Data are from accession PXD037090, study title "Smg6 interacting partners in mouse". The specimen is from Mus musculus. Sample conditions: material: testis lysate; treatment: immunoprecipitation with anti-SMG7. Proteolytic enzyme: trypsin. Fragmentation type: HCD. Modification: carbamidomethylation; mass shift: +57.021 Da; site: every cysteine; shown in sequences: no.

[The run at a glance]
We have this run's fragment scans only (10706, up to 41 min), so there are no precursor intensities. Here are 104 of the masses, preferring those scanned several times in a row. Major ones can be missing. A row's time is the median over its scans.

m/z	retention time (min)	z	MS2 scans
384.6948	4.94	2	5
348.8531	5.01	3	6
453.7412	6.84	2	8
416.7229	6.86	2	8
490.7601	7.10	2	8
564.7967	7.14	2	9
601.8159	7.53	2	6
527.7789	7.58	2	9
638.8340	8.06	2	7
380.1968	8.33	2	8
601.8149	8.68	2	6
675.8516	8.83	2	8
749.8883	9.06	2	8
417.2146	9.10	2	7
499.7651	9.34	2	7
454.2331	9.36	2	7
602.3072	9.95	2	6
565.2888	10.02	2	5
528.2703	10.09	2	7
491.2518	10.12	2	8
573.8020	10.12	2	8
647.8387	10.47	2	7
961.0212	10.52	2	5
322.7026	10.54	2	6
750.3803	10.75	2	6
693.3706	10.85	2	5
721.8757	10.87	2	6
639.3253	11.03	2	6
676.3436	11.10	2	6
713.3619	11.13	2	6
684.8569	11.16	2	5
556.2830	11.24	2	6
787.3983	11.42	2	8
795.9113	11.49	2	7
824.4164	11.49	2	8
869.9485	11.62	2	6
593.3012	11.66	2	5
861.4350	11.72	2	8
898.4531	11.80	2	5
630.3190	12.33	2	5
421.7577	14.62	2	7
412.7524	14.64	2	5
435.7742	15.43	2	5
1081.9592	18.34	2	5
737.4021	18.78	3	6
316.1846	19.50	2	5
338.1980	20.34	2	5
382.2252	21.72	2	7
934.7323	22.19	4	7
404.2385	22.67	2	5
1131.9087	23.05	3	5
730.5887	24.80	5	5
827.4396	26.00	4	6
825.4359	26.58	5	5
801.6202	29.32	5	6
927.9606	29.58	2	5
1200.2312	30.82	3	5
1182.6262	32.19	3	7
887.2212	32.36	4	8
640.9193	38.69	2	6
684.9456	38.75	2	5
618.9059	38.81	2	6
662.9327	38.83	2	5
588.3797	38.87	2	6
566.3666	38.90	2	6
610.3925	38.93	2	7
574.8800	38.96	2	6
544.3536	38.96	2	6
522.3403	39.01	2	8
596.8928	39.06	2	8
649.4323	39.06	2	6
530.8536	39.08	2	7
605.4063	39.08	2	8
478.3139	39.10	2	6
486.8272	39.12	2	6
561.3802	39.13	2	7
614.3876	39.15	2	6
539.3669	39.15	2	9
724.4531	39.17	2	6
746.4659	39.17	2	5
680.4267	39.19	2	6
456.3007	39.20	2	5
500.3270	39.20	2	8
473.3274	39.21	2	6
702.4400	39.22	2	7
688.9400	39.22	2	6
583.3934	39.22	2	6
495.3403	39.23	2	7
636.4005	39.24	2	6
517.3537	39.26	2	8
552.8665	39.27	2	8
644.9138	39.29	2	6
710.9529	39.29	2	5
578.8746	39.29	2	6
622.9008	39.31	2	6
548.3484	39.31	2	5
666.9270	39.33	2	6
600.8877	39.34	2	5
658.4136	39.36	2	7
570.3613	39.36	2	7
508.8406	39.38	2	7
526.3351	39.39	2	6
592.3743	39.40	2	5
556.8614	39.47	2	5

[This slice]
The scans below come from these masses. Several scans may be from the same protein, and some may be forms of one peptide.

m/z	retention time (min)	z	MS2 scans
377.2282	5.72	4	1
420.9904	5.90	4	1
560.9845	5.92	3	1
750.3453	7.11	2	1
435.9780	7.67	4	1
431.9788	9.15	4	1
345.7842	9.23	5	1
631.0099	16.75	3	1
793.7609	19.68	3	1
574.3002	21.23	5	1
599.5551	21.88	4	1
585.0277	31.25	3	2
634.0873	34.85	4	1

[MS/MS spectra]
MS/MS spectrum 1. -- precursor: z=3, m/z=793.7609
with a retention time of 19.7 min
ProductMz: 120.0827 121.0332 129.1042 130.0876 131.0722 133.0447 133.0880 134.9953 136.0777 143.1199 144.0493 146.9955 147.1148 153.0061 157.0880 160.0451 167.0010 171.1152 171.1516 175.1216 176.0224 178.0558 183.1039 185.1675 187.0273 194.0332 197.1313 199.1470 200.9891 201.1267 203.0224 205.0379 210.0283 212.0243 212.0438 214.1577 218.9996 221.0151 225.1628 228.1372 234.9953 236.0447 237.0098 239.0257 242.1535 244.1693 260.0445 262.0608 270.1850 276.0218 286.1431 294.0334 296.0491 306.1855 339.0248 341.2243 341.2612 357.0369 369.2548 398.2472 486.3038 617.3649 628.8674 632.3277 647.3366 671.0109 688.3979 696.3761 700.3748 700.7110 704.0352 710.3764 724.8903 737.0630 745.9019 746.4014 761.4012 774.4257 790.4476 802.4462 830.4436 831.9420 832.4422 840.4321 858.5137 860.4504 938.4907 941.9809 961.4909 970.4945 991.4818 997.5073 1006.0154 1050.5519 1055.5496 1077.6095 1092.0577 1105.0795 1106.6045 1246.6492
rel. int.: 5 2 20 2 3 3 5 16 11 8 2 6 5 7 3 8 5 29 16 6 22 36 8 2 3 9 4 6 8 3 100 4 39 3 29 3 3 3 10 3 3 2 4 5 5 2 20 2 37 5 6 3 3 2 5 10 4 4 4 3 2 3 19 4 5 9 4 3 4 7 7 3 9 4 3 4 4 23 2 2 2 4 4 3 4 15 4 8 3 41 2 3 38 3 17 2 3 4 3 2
Candidate sequences: {"VAVVAGYGDVGKGCAQALRGFGAR": "very likely, 90%"}
Protein: Adenosylhomocysteinase (Ahcy, P50247)
Ion assignments: {"175.12": "y(1)", "632.33": "y(12)²⁺", "696.38": "y(13)²⁺", "724.89": "y(14)²⁺", "774.43": "y(15)²⁺", "831.94": "y(16)²⁺", "860.45": "y(17)²⁺", "941.98": "y(18)²⁺", "970.49": "y(19)²⁺", "1006.02": "y(20)²⁺", "1055.55": "y(21)²⁺", "704.04": "y(21)³⁺", "1105.08": "y(22)²⁺", "737.06": "y(22)³⁺", "171.12": "b(2)", "270.19": "b(3)", "369.25": "b(4)", "961.49": "y(19)-H2O²⁺", "997.51": "y(20)-NH3²⁺", "143.12": "a(2)", "341.26": "a(4)", "228.14": "internal VAG", "341.22": "internal AVVA", "120.08": "immonium F", "133.04": "immonium C(cam)", "136.08": "immonium Y", "832.44": "y(16)²⁺ M+1"}

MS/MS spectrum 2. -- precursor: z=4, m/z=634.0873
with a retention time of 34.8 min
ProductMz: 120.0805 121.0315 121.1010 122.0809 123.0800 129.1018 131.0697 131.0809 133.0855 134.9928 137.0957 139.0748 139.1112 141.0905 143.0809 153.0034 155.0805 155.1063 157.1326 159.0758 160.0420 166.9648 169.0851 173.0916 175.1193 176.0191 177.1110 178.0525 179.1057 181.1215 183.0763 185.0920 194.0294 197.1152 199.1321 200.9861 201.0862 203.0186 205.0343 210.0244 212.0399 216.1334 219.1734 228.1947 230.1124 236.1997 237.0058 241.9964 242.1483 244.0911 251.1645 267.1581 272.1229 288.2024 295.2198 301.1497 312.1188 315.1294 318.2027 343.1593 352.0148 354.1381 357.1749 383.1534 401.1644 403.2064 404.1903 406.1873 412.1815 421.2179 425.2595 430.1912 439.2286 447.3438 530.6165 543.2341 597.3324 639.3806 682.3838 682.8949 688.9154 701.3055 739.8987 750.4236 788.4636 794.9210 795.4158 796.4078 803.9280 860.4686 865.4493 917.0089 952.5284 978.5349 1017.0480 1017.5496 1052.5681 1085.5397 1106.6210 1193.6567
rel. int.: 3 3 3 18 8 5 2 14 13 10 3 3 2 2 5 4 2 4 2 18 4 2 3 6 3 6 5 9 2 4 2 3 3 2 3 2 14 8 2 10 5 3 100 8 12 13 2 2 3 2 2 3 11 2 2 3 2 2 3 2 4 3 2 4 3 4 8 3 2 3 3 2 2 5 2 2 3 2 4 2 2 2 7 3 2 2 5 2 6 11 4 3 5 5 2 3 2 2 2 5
Candidate sequences: {"SAAAEAEAILQDAVSKLDDPLHLR": "near certain, 99%"}
Protein: Huntingtin-interacting protein 1-related protein (Hip1r, Q9JKY5)
Ion assignments: {"175.12": "y(1)", "288.20": "y(2)", "425.26": "y(3)", "318.20": "y(5)²⁺", "750.42": "y(6)", "865.45": "y(7)", "978.53": "y(8)", "1106.62": "y(9)", "1193.66": "y(10)", "597.33": "y(10)²⁺", "682.38": "y(12)²⁺", "739.90": "y(13)²⁺", "803.93": "y(14)²⁺", "860.47": "y(15)²⁺", "917.01": "y(16)²⁺", "952.53": "y(17)²⁺", "1017.05": "y(18)²⁺", "1052.57": "y(19)²⁺", "159.08": "b(2)", "230.11": "b(3)", "301.15": "b(4)", "430.19": "b(5)", "701.31": "b(8)", "794.92": "y(14)-H2O²⁺", "795.42": "y(14)-NH3²⁺", "412.18": "b(5)-H2O", "131.08": "a(2)", "272.12": "internal AAE", "315.13": "internal QDA", "343.16": "internal AAAE", "357.17": "internal LQD", "401.16": "internal AEAE", "1017.55": "y(18)²⁺ M+1"}

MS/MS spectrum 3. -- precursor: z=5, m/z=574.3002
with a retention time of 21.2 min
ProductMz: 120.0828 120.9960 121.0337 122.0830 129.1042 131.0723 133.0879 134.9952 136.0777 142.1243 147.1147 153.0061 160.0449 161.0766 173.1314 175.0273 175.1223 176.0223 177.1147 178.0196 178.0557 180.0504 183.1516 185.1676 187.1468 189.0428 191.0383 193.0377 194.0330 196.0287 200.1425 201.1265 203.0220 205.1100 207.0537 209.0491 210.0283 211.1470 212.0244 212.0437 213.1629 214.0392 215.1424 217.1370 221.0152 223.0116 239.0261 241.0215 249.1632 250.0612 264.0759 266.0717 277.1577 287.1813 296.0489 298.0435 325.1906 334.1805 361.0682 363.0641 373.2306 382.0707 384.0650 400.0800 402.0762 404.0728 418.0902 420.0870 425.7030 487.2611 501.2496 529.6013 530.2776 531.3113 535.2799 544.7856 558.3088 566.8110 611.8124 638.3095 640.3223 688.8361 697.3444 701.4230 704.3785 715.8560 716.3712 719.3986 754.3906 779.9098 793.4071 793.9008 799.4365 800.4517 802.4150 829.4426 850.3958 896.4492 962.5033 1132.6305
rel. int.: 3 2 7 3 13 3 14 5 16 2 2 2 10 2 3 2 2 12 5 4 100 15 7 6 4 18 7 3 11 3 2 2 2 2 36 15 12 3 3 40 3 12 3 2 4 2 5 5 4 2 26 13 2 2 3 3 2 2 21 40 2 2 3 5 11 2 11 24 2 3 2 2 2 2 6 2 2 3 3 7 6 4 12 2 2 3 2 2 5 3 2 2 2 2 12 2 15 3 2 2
Candidate sequences: {"LTEKQAQYLGMPINGPFKPDHYRY isolated at M+1": "very likely, 90%"}
Protein: Adenosylhomocysteinase (Ahcy, P50247)
Ion assignments: {"501.25": "y(3)", "638.31": "y(4)", "850.40": "y(6)", "425.70": "y(6)²⁺", "611.81": "y(9)²⁺", "640.32": "y(10)²⁺", "697.34": "y(11)²⁺", "802.42": "y(13)²⁺", "535.28": "y(13)³⁺", "896.45": "y(15)²⁺", "215.14": "b(2)", "799.44": "b(7)", "962.50": "b(8)", "566.81": "b(10)²⁺", "688.84": "y(11)-NH3²⁺", "793.41": "y(13)-H2O²⁺", "793.90": "y(13)-NH3²⁺", "187.15": "a(2)", "120.08": "immonium F", "136.08": "immonium Y"}

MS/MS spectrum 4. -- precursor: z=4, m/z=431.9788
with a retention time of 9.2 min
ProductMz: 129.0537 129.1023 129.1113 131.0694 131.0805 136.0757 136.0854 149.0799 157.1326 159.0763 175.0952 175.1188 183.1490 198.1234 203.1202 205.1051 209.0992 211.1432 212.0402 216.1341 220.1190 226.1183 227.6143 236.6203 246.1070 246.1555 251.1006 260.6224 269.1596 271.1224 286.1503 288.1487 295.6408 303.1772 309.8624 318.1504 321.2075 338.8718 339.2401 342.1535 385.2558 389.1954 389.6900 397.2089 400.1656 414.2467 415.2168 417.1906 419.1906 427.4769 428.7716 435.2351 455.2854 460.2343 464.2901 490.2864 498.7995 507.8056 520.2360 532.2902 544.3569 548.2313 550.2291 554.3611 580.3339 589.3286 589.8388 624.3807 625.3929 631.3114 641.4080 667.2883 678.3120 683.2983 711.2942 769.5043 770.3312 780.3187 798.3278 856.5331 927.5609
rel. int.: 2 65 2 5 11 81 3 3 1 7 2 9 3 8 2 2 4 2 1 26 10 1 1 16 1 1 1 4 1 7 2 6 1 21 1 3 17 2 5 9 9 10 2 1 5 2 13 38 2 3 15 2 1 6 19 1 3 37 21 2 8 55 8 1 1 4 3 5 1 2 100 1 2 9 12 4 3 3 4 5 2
Candidate sequences: {"MREMYSASKPLKGAR": "near certain, 99%"}
Protein: Adenosylhomocysteinase (Ahcy, P50247)
Ion assignments: {"175.12": "y(1)", "246.16": "y(2)", "303.18": "y(3)", "544.36": "y(5)", "641.41": "y(6)", "321.21": "y(6)²⁺", "769.50": "y(7)", "385.26": "y(7)²⁺", "856.53": "y(8)", "428.77": "y(8)²⁺", "464.29": "y(9)²⁺", "309.86": "y(9)³⁺", "507.81": "y(10)²⁺", "338.87": "y(10)³⁺", "288.15": "b(2)", "417.19": "b(3)", "209.10": "b(3)²⁺", "548.23": "b(4)", "711.29": "b(5)", "798.33": "b(6)", "286.15": "y(3)-NH3", "414.25": "y(4)-NH3", "624.38": "y(6)-NH3", "455.29": "y(9)-H2O²⁺", "498.80": "y(10)-H2O²⁺", "580.33": "y(11)-H2O²⁺", "271.12": "b(2)-NH3", "400.17": "b(3)-NH3", "780.32": "b(6)-H2O", "389.20": "a(3)", "520.24": "a(4)", "683.30": "a(5)", "770.33": "a(6)", "427.48": "prec-H2O⁴⁺", "131.08": "internal SA-CO", "159.08": "internal SA", "183.15": "internal PL-CO", "198.12": "internal SK-H2O", "211.14": "internal PL", "216.13": "internal SK", "246.11": "internal SAS", "251.10": "internal YS", "339.24": "internal KPL", "136.08": "immonium Y"}

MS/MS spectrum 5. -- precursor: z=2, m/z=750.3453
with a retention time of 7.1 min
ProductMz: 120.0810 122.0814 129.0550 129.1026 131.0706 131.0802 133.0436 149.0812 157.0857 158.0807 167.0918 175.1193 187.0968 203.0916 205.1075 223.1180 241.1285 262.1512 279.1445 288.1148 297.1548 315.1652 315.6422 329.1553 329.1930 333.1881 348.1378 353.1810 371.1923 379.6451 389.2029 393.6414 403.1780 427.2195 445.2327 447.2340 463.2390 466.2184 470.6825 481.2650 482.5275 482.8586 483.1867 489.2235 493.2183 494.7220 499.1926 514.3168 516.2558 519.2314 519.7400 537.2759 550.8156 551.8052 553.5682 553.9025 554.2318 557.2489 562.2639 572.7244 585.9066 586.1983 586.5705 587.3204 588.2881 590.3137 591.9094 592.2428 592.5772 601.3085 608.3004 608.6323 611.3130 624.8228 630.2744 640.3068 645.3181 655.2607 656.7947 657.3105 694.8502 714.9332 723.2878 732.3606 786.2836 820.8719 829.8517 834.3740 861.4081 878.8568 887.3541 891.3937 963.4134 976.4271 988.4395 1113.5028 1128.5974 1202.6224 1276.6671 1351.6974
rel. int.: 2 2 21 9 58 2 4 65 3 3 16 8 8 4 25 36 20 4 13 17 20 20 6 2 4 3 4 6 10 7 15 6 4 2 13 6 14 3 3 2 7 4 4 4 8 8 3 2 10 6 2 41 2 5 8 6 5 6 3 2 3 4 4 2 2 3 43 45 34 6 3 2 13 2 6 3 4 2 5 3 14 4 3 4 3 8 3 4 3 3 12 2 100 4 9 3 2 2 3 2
Candidate sequences: unassigned

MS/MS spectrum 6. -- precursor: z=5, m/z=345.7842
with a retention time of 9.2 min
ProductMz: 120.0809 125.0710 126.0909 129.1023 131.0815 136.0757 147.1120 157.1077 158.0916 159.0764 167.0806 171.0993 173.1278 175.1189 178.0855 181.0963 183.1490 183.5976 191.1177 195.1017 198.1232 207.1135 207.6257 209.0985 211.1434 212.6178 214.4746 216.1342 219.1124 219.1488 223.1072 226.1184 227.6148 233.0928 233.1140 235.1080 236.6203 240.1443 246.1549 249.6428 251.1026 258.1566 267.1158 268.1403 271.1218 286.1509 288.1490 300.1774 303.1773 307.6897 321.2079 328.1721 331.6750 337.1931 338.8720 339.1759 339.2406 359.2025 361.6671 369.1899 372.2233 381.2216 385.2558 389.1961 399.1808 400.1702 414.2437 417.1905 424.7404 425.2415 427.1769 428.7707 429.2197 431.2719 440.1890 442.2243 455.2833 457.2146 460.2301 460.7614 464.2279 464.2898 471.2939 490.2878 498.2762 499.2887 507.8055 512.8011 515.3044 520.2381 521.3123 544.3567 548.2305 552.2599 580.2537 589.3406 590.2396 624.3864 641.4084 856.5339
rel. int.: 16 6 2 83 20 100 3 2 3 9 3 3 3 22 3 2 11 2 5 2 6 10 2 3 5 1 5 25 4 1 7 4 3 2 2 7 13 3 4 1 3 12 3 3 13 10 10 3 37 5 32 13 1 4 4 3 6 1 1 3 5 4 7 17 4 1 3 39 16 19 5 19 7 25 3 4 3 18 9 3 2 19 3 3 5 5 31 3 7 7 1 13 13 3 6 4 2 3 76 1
Same neutral mass as scan 4, at another charge and at about the same time. Recurring here: scan 4's y(6), y(6)²⁺, y(7)²⁺, y(8), y(8)²⁺, y(9)²⁺, y(10)²⁺ and y(10)³⁺.
Candidate sequences: {"MREMYSASKPLKGAR": "near certain, 99%"}
Protein: Adenosylhomocysteinase (Ahcy, P50247)
Ion assignments: {"175.12": "y(1)", "246.15": "y(2)", "303.18": "y(3)", "431.27": "y(4)", "544.36": "y(5)", "641.41": "y(6)", "321.21": "y(6)²⁺", "214.47": "y(6)³⁺", "385.26": "y(7)²⁺", "856.53": "y(8)", "428.77": "y(8)²⁺", "464.29": "y(9)²⁺", "507.81": "y(10)²⁺", "338.87": "y(10)³⁺", "589.34": "y(11)²⁺", "288.15": "b(2)", "417.19": "b(3)", "209.10": "b(3)²⁺", "548.23": "b(4)", "157.11": "y(1)-H2O", "158.09": "y(1)-NH3", "286.15": "y(3)-NH3", "414.24": "y(4)-NH3", "207.63": "y(4)-NH3²⁺", "624.39": "y(6)-NH3", "455.28": "y(9)-H2O²⁺", "499.29": "y(10)-NH3²⁺", "271.12": "b(2)-NH3", "399.18": "b(3)-H2O", "389.20": "a(3)", "520.24": "a(4)", "131.08": "internal SA-CO", "159.08": "internal SA", "183.15": "internal PL-CO", "198.12": "internal SK-H2O", "211.14": "internal PL", "216.13": "internal SK", "223.11": "internal YS-CO", "233.09": "internal YS-H2O", "251.10": "internal YS", "339.24": "internal KPL", "580.25": "internal REMY", "136.08": "immonium Y"}

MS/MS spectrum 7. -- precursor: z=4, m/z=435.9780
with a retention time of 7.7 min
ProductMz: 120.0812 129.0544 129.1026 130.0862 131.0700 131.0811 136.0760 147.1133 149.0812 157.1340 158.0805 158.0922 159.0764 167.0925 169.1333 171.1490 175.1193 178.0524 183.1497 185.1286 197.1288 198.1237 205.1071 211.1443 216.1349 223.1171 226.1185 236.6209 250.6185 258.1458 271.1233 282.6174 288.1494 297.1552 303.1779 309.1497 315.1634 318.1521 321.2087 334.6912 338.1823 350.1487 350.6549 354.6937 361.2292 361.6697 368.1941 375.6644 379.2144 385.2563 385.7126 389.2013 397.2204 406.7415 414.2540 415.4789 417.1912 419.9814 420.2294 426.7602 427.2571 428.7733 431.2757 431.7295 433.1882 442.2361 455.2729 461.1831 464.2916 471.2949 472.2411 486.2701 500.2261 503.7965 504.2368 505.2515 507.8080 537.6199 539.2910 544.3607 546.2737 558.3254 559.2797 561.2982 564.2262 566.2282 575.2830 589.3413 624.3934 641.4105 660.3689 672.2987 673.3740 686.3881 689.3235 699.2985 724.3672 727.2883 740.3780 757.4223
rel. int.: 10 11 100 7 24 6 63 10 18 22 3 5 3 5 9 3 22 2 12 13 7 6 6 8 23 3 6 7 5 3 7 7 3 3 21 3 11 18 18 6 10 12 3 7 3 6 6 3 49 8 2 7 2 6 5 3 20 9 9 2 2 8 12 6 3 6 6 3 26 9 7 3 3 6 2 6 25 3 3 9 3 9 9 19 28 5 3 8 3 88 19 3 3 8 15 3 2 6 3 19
Against scan 4, the neutral mass is about 16.00 Da heavier. Recurring here: scan 4's y(3), y(5), y(6), y(6)²⁺, y(7)²⁺, y(8)²⁺, y(9)²⁺ and y(10)²⁺. Moved by the same mass: that scan's b(4) to 564.23, b(5) to 727.29.
Candidate sequences: {"MREM[Oxidation]YSASKPLKGAR": "very likely, 95%"}
Protein: Adenosylhomocysteinase (Ahcy, P50247)
Ion assignments: {"175.12": "y(1)", "303.18": "y(3)", "431.28": "y(4)", "544.36": "y(5)", "641.41": "y(6)", "321.21": "y(6)²⁺", "385.26": "y(7)²⁺", "428.77": "y(8)²⁺", "464.29": "y(9)²⁺", "507.81": "y(10)²⁺", "589.34": "y(11)²⁺", "442.24": "y(12)³⁺", "288.15": "b(2)", "417.19": "b(3)", "564.23": "b(4)", "282.62": "b(4)²⁺", "727.29": "b(5)", "158.09": "y(1)-NH3", "271.12": "b(2)-NH3", "500.23": "b(4)-CH4SO", "389.20": "a(3)", "699.30": "a(5)", "419.98": "prec-CH4SO⁴⁺", "433.19": "internal REM[Oxidation]", "136.08": "immonium Y", "420.23": "prec-CH4SO⁴⁺ M+1"}

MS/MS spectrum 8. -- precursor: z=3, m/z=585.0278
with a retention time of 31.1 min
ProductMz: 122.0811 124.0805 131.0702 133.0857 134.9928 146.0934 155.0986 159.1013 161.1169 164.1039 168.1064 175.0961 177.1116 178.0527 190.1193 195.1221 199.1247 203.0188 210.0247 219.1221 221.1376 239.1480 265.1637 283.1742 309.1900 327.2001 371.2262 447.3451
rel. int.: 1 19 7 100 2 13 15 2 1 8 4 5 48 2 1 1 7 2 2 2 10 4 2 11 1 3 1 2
Candidate sequences: none found

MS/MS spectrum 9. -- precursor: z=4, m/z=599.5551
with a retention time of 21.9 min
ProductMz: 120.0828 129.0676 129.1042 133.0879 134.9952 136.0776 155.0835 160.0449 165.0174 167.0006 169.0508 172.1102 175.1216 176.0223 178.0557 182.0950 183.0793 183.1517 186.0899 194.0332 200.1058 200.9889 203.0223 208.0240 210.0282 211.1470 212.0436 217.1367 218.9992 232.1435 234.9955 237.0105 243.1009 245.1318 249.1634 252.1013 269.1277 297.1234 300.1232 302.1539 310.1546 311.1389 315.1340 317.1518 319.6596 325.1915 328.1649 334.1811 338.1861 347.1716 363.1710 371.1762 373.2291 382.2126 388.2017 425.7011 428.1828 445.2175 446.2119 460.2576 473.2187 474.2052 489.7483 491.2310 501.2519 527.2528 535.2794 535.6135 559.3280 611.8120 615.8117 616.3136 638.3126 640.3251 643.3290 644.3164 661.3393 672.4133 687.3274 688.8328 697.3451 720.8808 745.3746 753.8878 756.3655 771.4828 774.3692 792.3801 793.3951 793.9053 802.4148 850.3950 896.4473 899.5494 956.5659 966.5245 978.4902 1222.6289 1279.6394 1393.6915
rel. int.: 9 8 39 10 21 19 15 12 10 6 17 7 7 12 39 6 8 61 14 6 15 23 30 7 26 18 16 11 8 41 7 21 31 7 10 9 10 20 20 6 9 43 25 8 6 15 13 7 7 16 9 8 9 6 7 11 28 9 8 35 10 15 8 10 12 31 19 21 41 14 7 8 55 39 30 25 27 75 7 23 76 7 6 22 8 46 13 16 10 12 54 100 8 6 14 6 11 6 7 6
Candidate sequences: {"QAQYLGMPINGPFKPDHYRY": "very likely, 90%"}
Protein: Adenosylhomocysteinase (Ahcy, P50247)
Ion assignments: {"338.19": "y(2)", "501.25": "y(3)", "638.31": "y(4)", "319.66": "y(4)²⁺", "850.40": "y(6)", "425.70": "y(6)²⁺", "978.49": "y(7)", "489.75": "y(7)²⁺", "611.81": "y(9)²⁺", "1279.64": "y(10)", "640.33": "y(10)²⁺", "1393.69": "y(11)", "697.35": "y(11)²⁺", "753.89": "y(12)²⁺", "802.41": "y(13)²⁺", "535.28": "y(13)³⁺", "896.45": "y(15)²⁺", "200.11": "b(2)", "328.16": "b(3)", "491.23": "b(4)", "661.34": "b(6)", "792.38": "b(7)", "688.83": "y(11)-NH3²⁺", "745.37": "y(12)-NH3²⁺", "793.91": "y(13)-NH3²⁺", "182.10": "b(2)-H2O", "183.08": "b(2)-NH3", "310.15": "b(3)-H2O", "311.14": "b(3)-NH3", "473.22": "b(4)-H2O", "474.21": "b(4)-NH3", "643.33": "b(6)-H2O", "644.32": "b(6)-NH3", "774.37": "b(7)-H2O", "172.11": "a(2)", "155.08": "internal GP", "183.15": "internal PI-CO", "211.15": "internal PI", "217.14": "internal PF-CO", "245.13": "internal PF", "269.13": "internal NGP", "302.15": "internal GPF", "325.19": "internal PIN", "334.18": "internal YLG", "363.17": "internal AQY", "373.23": "internal PFK", "382.21": "internal PING", "120.08": "immonium F", "136.08": "immonium Y", "535.61": "y(13)³⁺ M+1"}

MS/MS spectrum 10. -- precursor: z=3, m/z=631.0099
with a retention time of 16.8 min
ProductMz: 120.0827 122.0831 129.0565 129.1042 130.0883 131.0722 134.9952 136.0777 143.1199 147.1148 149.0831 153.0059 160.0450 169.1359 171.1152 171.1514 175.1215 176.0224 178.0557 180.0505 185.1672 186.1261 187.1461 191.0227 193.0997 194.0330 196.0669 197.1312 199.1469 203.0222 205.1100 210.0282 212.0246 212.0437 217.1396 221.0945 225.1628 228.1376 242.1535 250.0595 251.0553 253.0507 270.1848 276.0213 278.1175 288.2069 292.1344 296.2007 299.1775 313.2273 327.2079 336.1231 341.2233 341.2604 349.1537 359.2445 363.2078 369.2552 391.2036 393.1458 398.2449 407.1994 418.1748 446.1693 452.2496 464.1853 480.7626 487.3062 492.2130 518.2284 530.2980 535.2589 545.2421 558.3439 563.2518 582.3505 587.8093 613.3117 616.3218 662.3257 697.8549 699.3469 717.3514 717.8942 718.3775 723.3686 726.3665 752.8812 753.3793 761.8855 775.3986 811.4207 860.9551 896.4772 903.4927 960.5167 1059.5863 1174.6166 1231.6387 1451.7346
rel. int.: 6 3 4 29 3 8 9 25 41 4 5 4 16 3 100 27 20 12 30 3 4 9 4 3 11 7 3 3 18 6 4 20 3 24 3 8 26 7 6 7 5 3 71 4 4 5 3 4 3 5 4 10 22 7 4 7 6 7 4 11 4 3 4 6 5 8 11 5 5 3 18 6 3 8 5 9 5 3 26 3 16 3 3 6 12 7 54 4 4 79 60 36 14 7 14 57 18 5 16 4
Compared with scan 1, this peptide measures about 488.25 Da lighter. The peaks in common include that scan's b(2), b(3), b(4) and y(1). Moved by the same mass, divided by the ion's charge: scan 1's y(13)²⁺ to 452.25 (y(8)²⁺ here), y(14)²⁺ to 480.76 (y(9)²⁺ here), y(15)²⁺ to 530.30 (y(10)²⁺ here), y(16)²⁺ to 587.81 (y(11)²⁺ here), y(17)²⁺ to 616.32 (y(12)²⁺ here).
Candidate sequences: {"VAVVAGYGDVGKGCAQALR": "very likely, 90%"}
Protein: Adenosylhomocysteinase (Ahcy, P50247)
Ion assignments: {"175.12": "y(1)", "288.21": "y(2)", "359.24": "y(3)", "487.31": "y(4)", "558.34": "y(5)", "718.38": "y(6)", "775.40": "y(7)", "903.49": "y(8)", "452.25": "y(8)²⁺", "960.52": "y(9)", "480.76": "y(9)²⁺", "1059.59": "y(10)", "530.30": "y(10)²⁺", "1174.62": "y(11)", "587.81": "y(11)²⁺", "1231.64": "y(12)", "616.32": "y(12)²⁺", "697.85": "y(13)²⁺", "1451.73": "y(14)", "726.37": "y(14)²⁺", "761.89": "y(15)²⁺", "811.42": "y(16)²⁺", "860.96": "y(17)²⁺", "896.48": "y(18)²⁺", "171.12": "b(2)", "270.18": "b(3)", "369.26": "b(4)", "752.88": "y(15)-H2O²⁺", "753.38": "y(15)-NH3²⁺", "143.12": "a(2)", "341.26": "a(4)", "171.15": "internal VV-CO", "186.13": "internal GK", "193.10": "internal GY-CO", "199.15": "internal VV", "221.09": "internal GY", "228.14": "internal VAG", "278.12": "internal GYG", "292.13": "internal AGY", "327.21": "internal VVAG", "336.12": "internal YGD", "341.22": "internal AVVA", "349.15": "internal AGYG", "391.20": "internal VAGY", "393.15": "internal GYGD", "136.08": "immonium Y"}

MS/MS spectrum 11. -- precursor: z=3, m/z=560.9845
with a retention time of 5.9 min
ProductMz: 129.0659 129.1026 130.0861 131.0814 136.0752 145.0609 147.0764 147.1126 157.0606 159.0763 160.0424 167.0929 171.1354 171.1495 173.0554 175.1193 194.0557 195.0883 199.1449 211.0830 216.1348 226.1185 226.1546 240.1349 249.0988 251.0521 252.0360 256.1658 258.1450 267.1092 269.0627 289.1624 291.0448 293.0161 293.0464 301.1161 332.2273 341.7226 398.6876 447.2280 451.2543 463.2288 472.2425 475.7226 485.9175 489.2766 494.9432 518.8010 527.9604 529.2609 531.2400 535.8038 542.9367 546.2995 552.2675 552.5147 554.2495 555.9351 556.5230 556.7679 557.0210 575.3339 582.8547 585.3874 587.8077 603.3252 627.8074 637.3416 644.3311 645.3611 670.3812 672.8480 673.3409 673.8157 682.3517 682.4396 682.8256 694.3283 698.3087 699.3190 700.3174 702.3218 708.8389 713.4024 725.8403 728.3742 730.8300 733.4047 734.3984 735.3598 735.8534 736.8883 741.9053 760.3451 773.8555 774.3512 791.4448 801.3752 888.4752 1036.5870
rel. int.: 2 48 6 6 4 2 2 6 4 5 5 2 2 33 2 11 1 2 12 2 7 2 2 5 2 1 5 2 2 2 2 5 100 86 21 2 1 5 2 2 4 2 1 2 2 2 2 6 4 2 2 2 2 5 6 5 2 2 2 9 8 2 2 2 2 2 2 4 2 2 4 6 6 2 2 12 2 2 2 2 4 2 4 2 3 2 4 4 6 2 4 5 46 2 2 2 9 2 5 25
Candidate sequences: {"VVGSSSKPQEPPKGKR": "near certain, 99%"}
Protein: DNA repair protein XRCC1 (Xrcc1, Q60596)
Ion assignments: {"175.12": "y(1)", "585.39": "y(5)", "682.44": "y(6)", "341.72": "y(6)²⁺", "1036.59": "y(9)", "518.80": "y(9)²⁺", "582.85": "y(10)²⁺", "713.40": "y(13)²⁺", "741.91": "y(14)²⁺", "494.94": "y(14)³⁺", "791.44": "y(15)²⁺", "527.96": "y(15)³⁺", "199.14": "b(2)", "256.17": "b(3)", "645.36": "b(7)", "733.40": "y(14)-NH3²⁺", "171.15": "a(2)"}

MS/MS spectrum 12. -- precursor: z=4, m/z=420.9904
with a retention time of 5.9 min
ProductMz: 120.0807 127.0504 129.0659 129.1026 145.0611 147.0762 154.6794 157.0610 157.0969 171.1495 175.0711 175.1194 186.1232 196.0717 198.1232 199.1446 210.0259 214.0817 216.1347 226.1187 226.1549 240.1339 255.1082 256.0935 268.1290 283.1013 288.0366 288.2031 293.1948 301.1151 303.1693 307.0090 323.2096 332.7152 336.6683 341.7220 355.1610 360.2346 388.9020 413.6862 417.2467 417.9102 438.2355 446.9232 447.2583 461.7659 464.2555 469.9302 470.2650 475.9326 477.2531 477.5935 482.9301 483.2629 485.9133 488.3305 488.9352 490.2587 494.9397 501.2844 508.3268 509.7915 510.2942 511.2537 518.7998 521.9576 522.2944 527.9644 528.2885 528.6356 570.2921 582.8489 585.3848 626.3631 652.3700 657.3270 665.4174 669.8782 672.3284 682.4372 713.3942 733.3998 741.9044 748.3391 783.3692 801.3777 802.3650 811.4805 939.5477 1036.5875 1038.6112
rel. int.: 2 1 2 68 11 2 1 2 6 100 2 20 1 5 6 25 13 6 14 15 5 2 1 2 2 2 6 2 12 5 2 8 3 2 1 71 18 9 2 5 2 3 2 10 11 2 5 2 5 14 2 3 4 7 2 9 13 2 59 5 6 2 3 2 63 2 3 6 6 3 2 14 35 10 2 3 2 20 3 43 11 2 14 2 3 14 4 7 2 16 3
Same neutral mass as scan 11, at another charge and at about the same time. Recurring here: that scan's y(6)²⁺, y(9), y(9)²⁺, y(10)²⁺, y(13)²⁺, y(14)²⁺, y(14)³⁺ and y(15)³⁺.
Candidate sequences: {"VVGSSSKPQEPPKGKR": "near certain, 99%"}
Protein: DNA repair protein XRCC1 (Xrcc1, Q60596)
Ion assignments: {"175.12": "y(1)", "360.23": "y(3)", "488.33": "y(4)", "585.38": "y(5)", "293.19": "y(5)²⁺", "682.44": "y(6)", "341.72": "y(6)²⁺", "811.48": "y(7)", "939.55": "y(8)", "1036.59": "y(9)", "518.80": "y(9)²⁺", "582.85": "y(10)²⁺", "388.90": "y(10)³⁺", "626.36": "y(11)²⁺", "417.91": "y(11)³⁺", "669.88": "y(12)²⁺", "446.92": "y(12)³⁺", "713.39": "y(13)²⁺", "475.93": "y(13)³⁺", "741.90": "y(14)²⁺", "494.94": "y(14)³⁺", "527.96": "y(15)³⁺", "199.14": "b(2)", "665.42": "y(6)-NH3", "509.79": "y(9)-H2O²⁺", "733.40": "y(14)-NH3²⁺", "171.15": "a(2)", "127.05": "internal GS-H2O", "129.10": "internal VG-CO", "145.06": "internal GS", "147.08": "internal SS-CO", "157.06": "internal SS-H2O", "157.10": "internal VG", "175.07": "internal SS", "186.12": "internal KG", "198.12": "internal PQ-CO", "216.13": "internal SK", "226.12": "internal PQ", "226.15": "internal KP", "303.17": "internal SSK", "323.21": "internal PPK", "355.16": "internal PQE", "508.33": "internal PPKGK", "447.26": "y(12)³⁺ M+1"}

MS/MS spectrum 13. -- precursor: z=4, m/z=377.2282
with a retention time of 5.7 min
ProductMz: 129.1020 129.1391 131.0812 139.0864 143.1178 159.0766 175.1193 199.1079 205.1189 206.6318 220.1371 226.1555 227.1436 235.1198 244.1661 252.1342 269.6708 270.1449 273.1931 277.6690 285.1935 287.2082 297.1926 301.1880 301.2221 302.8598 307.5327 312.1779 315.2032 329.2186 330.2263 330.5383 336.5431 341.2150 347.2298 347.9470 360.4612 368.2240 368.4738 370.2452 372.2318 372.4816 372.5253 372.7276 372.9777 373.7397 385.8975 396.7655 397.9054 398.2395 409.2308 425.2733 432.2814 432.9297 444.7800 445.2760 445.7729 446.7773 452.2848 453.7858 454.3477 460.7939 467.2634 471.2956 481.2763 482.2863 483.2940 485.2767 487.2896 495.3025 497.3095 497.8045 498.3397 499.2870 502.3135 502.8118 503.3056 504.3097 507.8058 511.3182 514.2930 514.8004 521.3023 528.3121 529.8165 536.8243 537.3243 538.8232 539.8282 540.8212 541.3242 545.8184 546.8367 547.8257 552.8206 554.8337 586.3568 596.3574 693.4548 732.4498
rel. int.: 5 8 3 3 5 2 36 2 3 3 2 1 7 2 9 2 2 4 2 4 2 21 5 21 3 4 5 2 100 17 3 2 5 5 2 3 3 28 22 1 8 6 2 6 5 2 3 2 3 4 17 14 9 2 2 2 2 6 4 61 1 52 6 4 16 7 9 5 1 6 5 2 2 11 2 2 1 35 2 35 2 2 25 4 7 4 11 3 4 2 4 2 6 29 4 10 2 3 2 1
Candidate sequences: unidentified

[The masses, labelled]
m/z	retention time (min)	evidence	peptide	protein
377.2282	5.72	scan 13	unassigned	-
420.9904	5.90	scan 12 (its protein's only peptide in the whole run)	VVGSSSKPQEPPKGKR	Xrcc1 (rests on one peptide)
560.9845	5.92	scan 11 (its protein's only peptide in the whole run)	VVGSSSKPQEPPKGKR	Xrcc1 (rests on one peptide)
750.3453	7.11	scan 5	unassigned	-
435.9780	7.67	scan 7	MREM[Oxidation]YSASKPLKGAR	Ahcy
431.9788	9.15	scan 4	MREMYSASKPLKGAR	Ahcy
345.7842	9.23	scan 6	MREMYSASKPLKGAR	Ahcy
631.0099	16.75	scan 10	VAVVAGYGDVGKGCAQALR	Ahcy
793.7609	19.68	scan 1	VAVVAGYGDVGKGCAQALRGFGAR	Ahcy
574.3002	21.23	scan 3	LTEKQAQYLGMPINGPFKPDHYRY isolated at M+1	Ahcy
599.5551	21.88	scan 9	QAQYLGMPINGPFKPDHYRY	Ahcy
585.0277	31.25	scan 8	likely a PEG-type polymer or detergent, in a series 44.026 Da apart in neutral mass	-
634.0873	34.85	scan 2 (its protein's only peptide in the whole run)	SAAAEAEAILQDAVSKLDDPLHLR	Hip1r (rests on one peptide)

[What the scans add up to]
- Scans 1, 3, 4, 6, 7, 9 and 10: 5 peptides of Adenosylhomocysteinase (Ahcy, P50247). These scans cover residues 35-49, 215-238 and 409-432 of its 432 residues.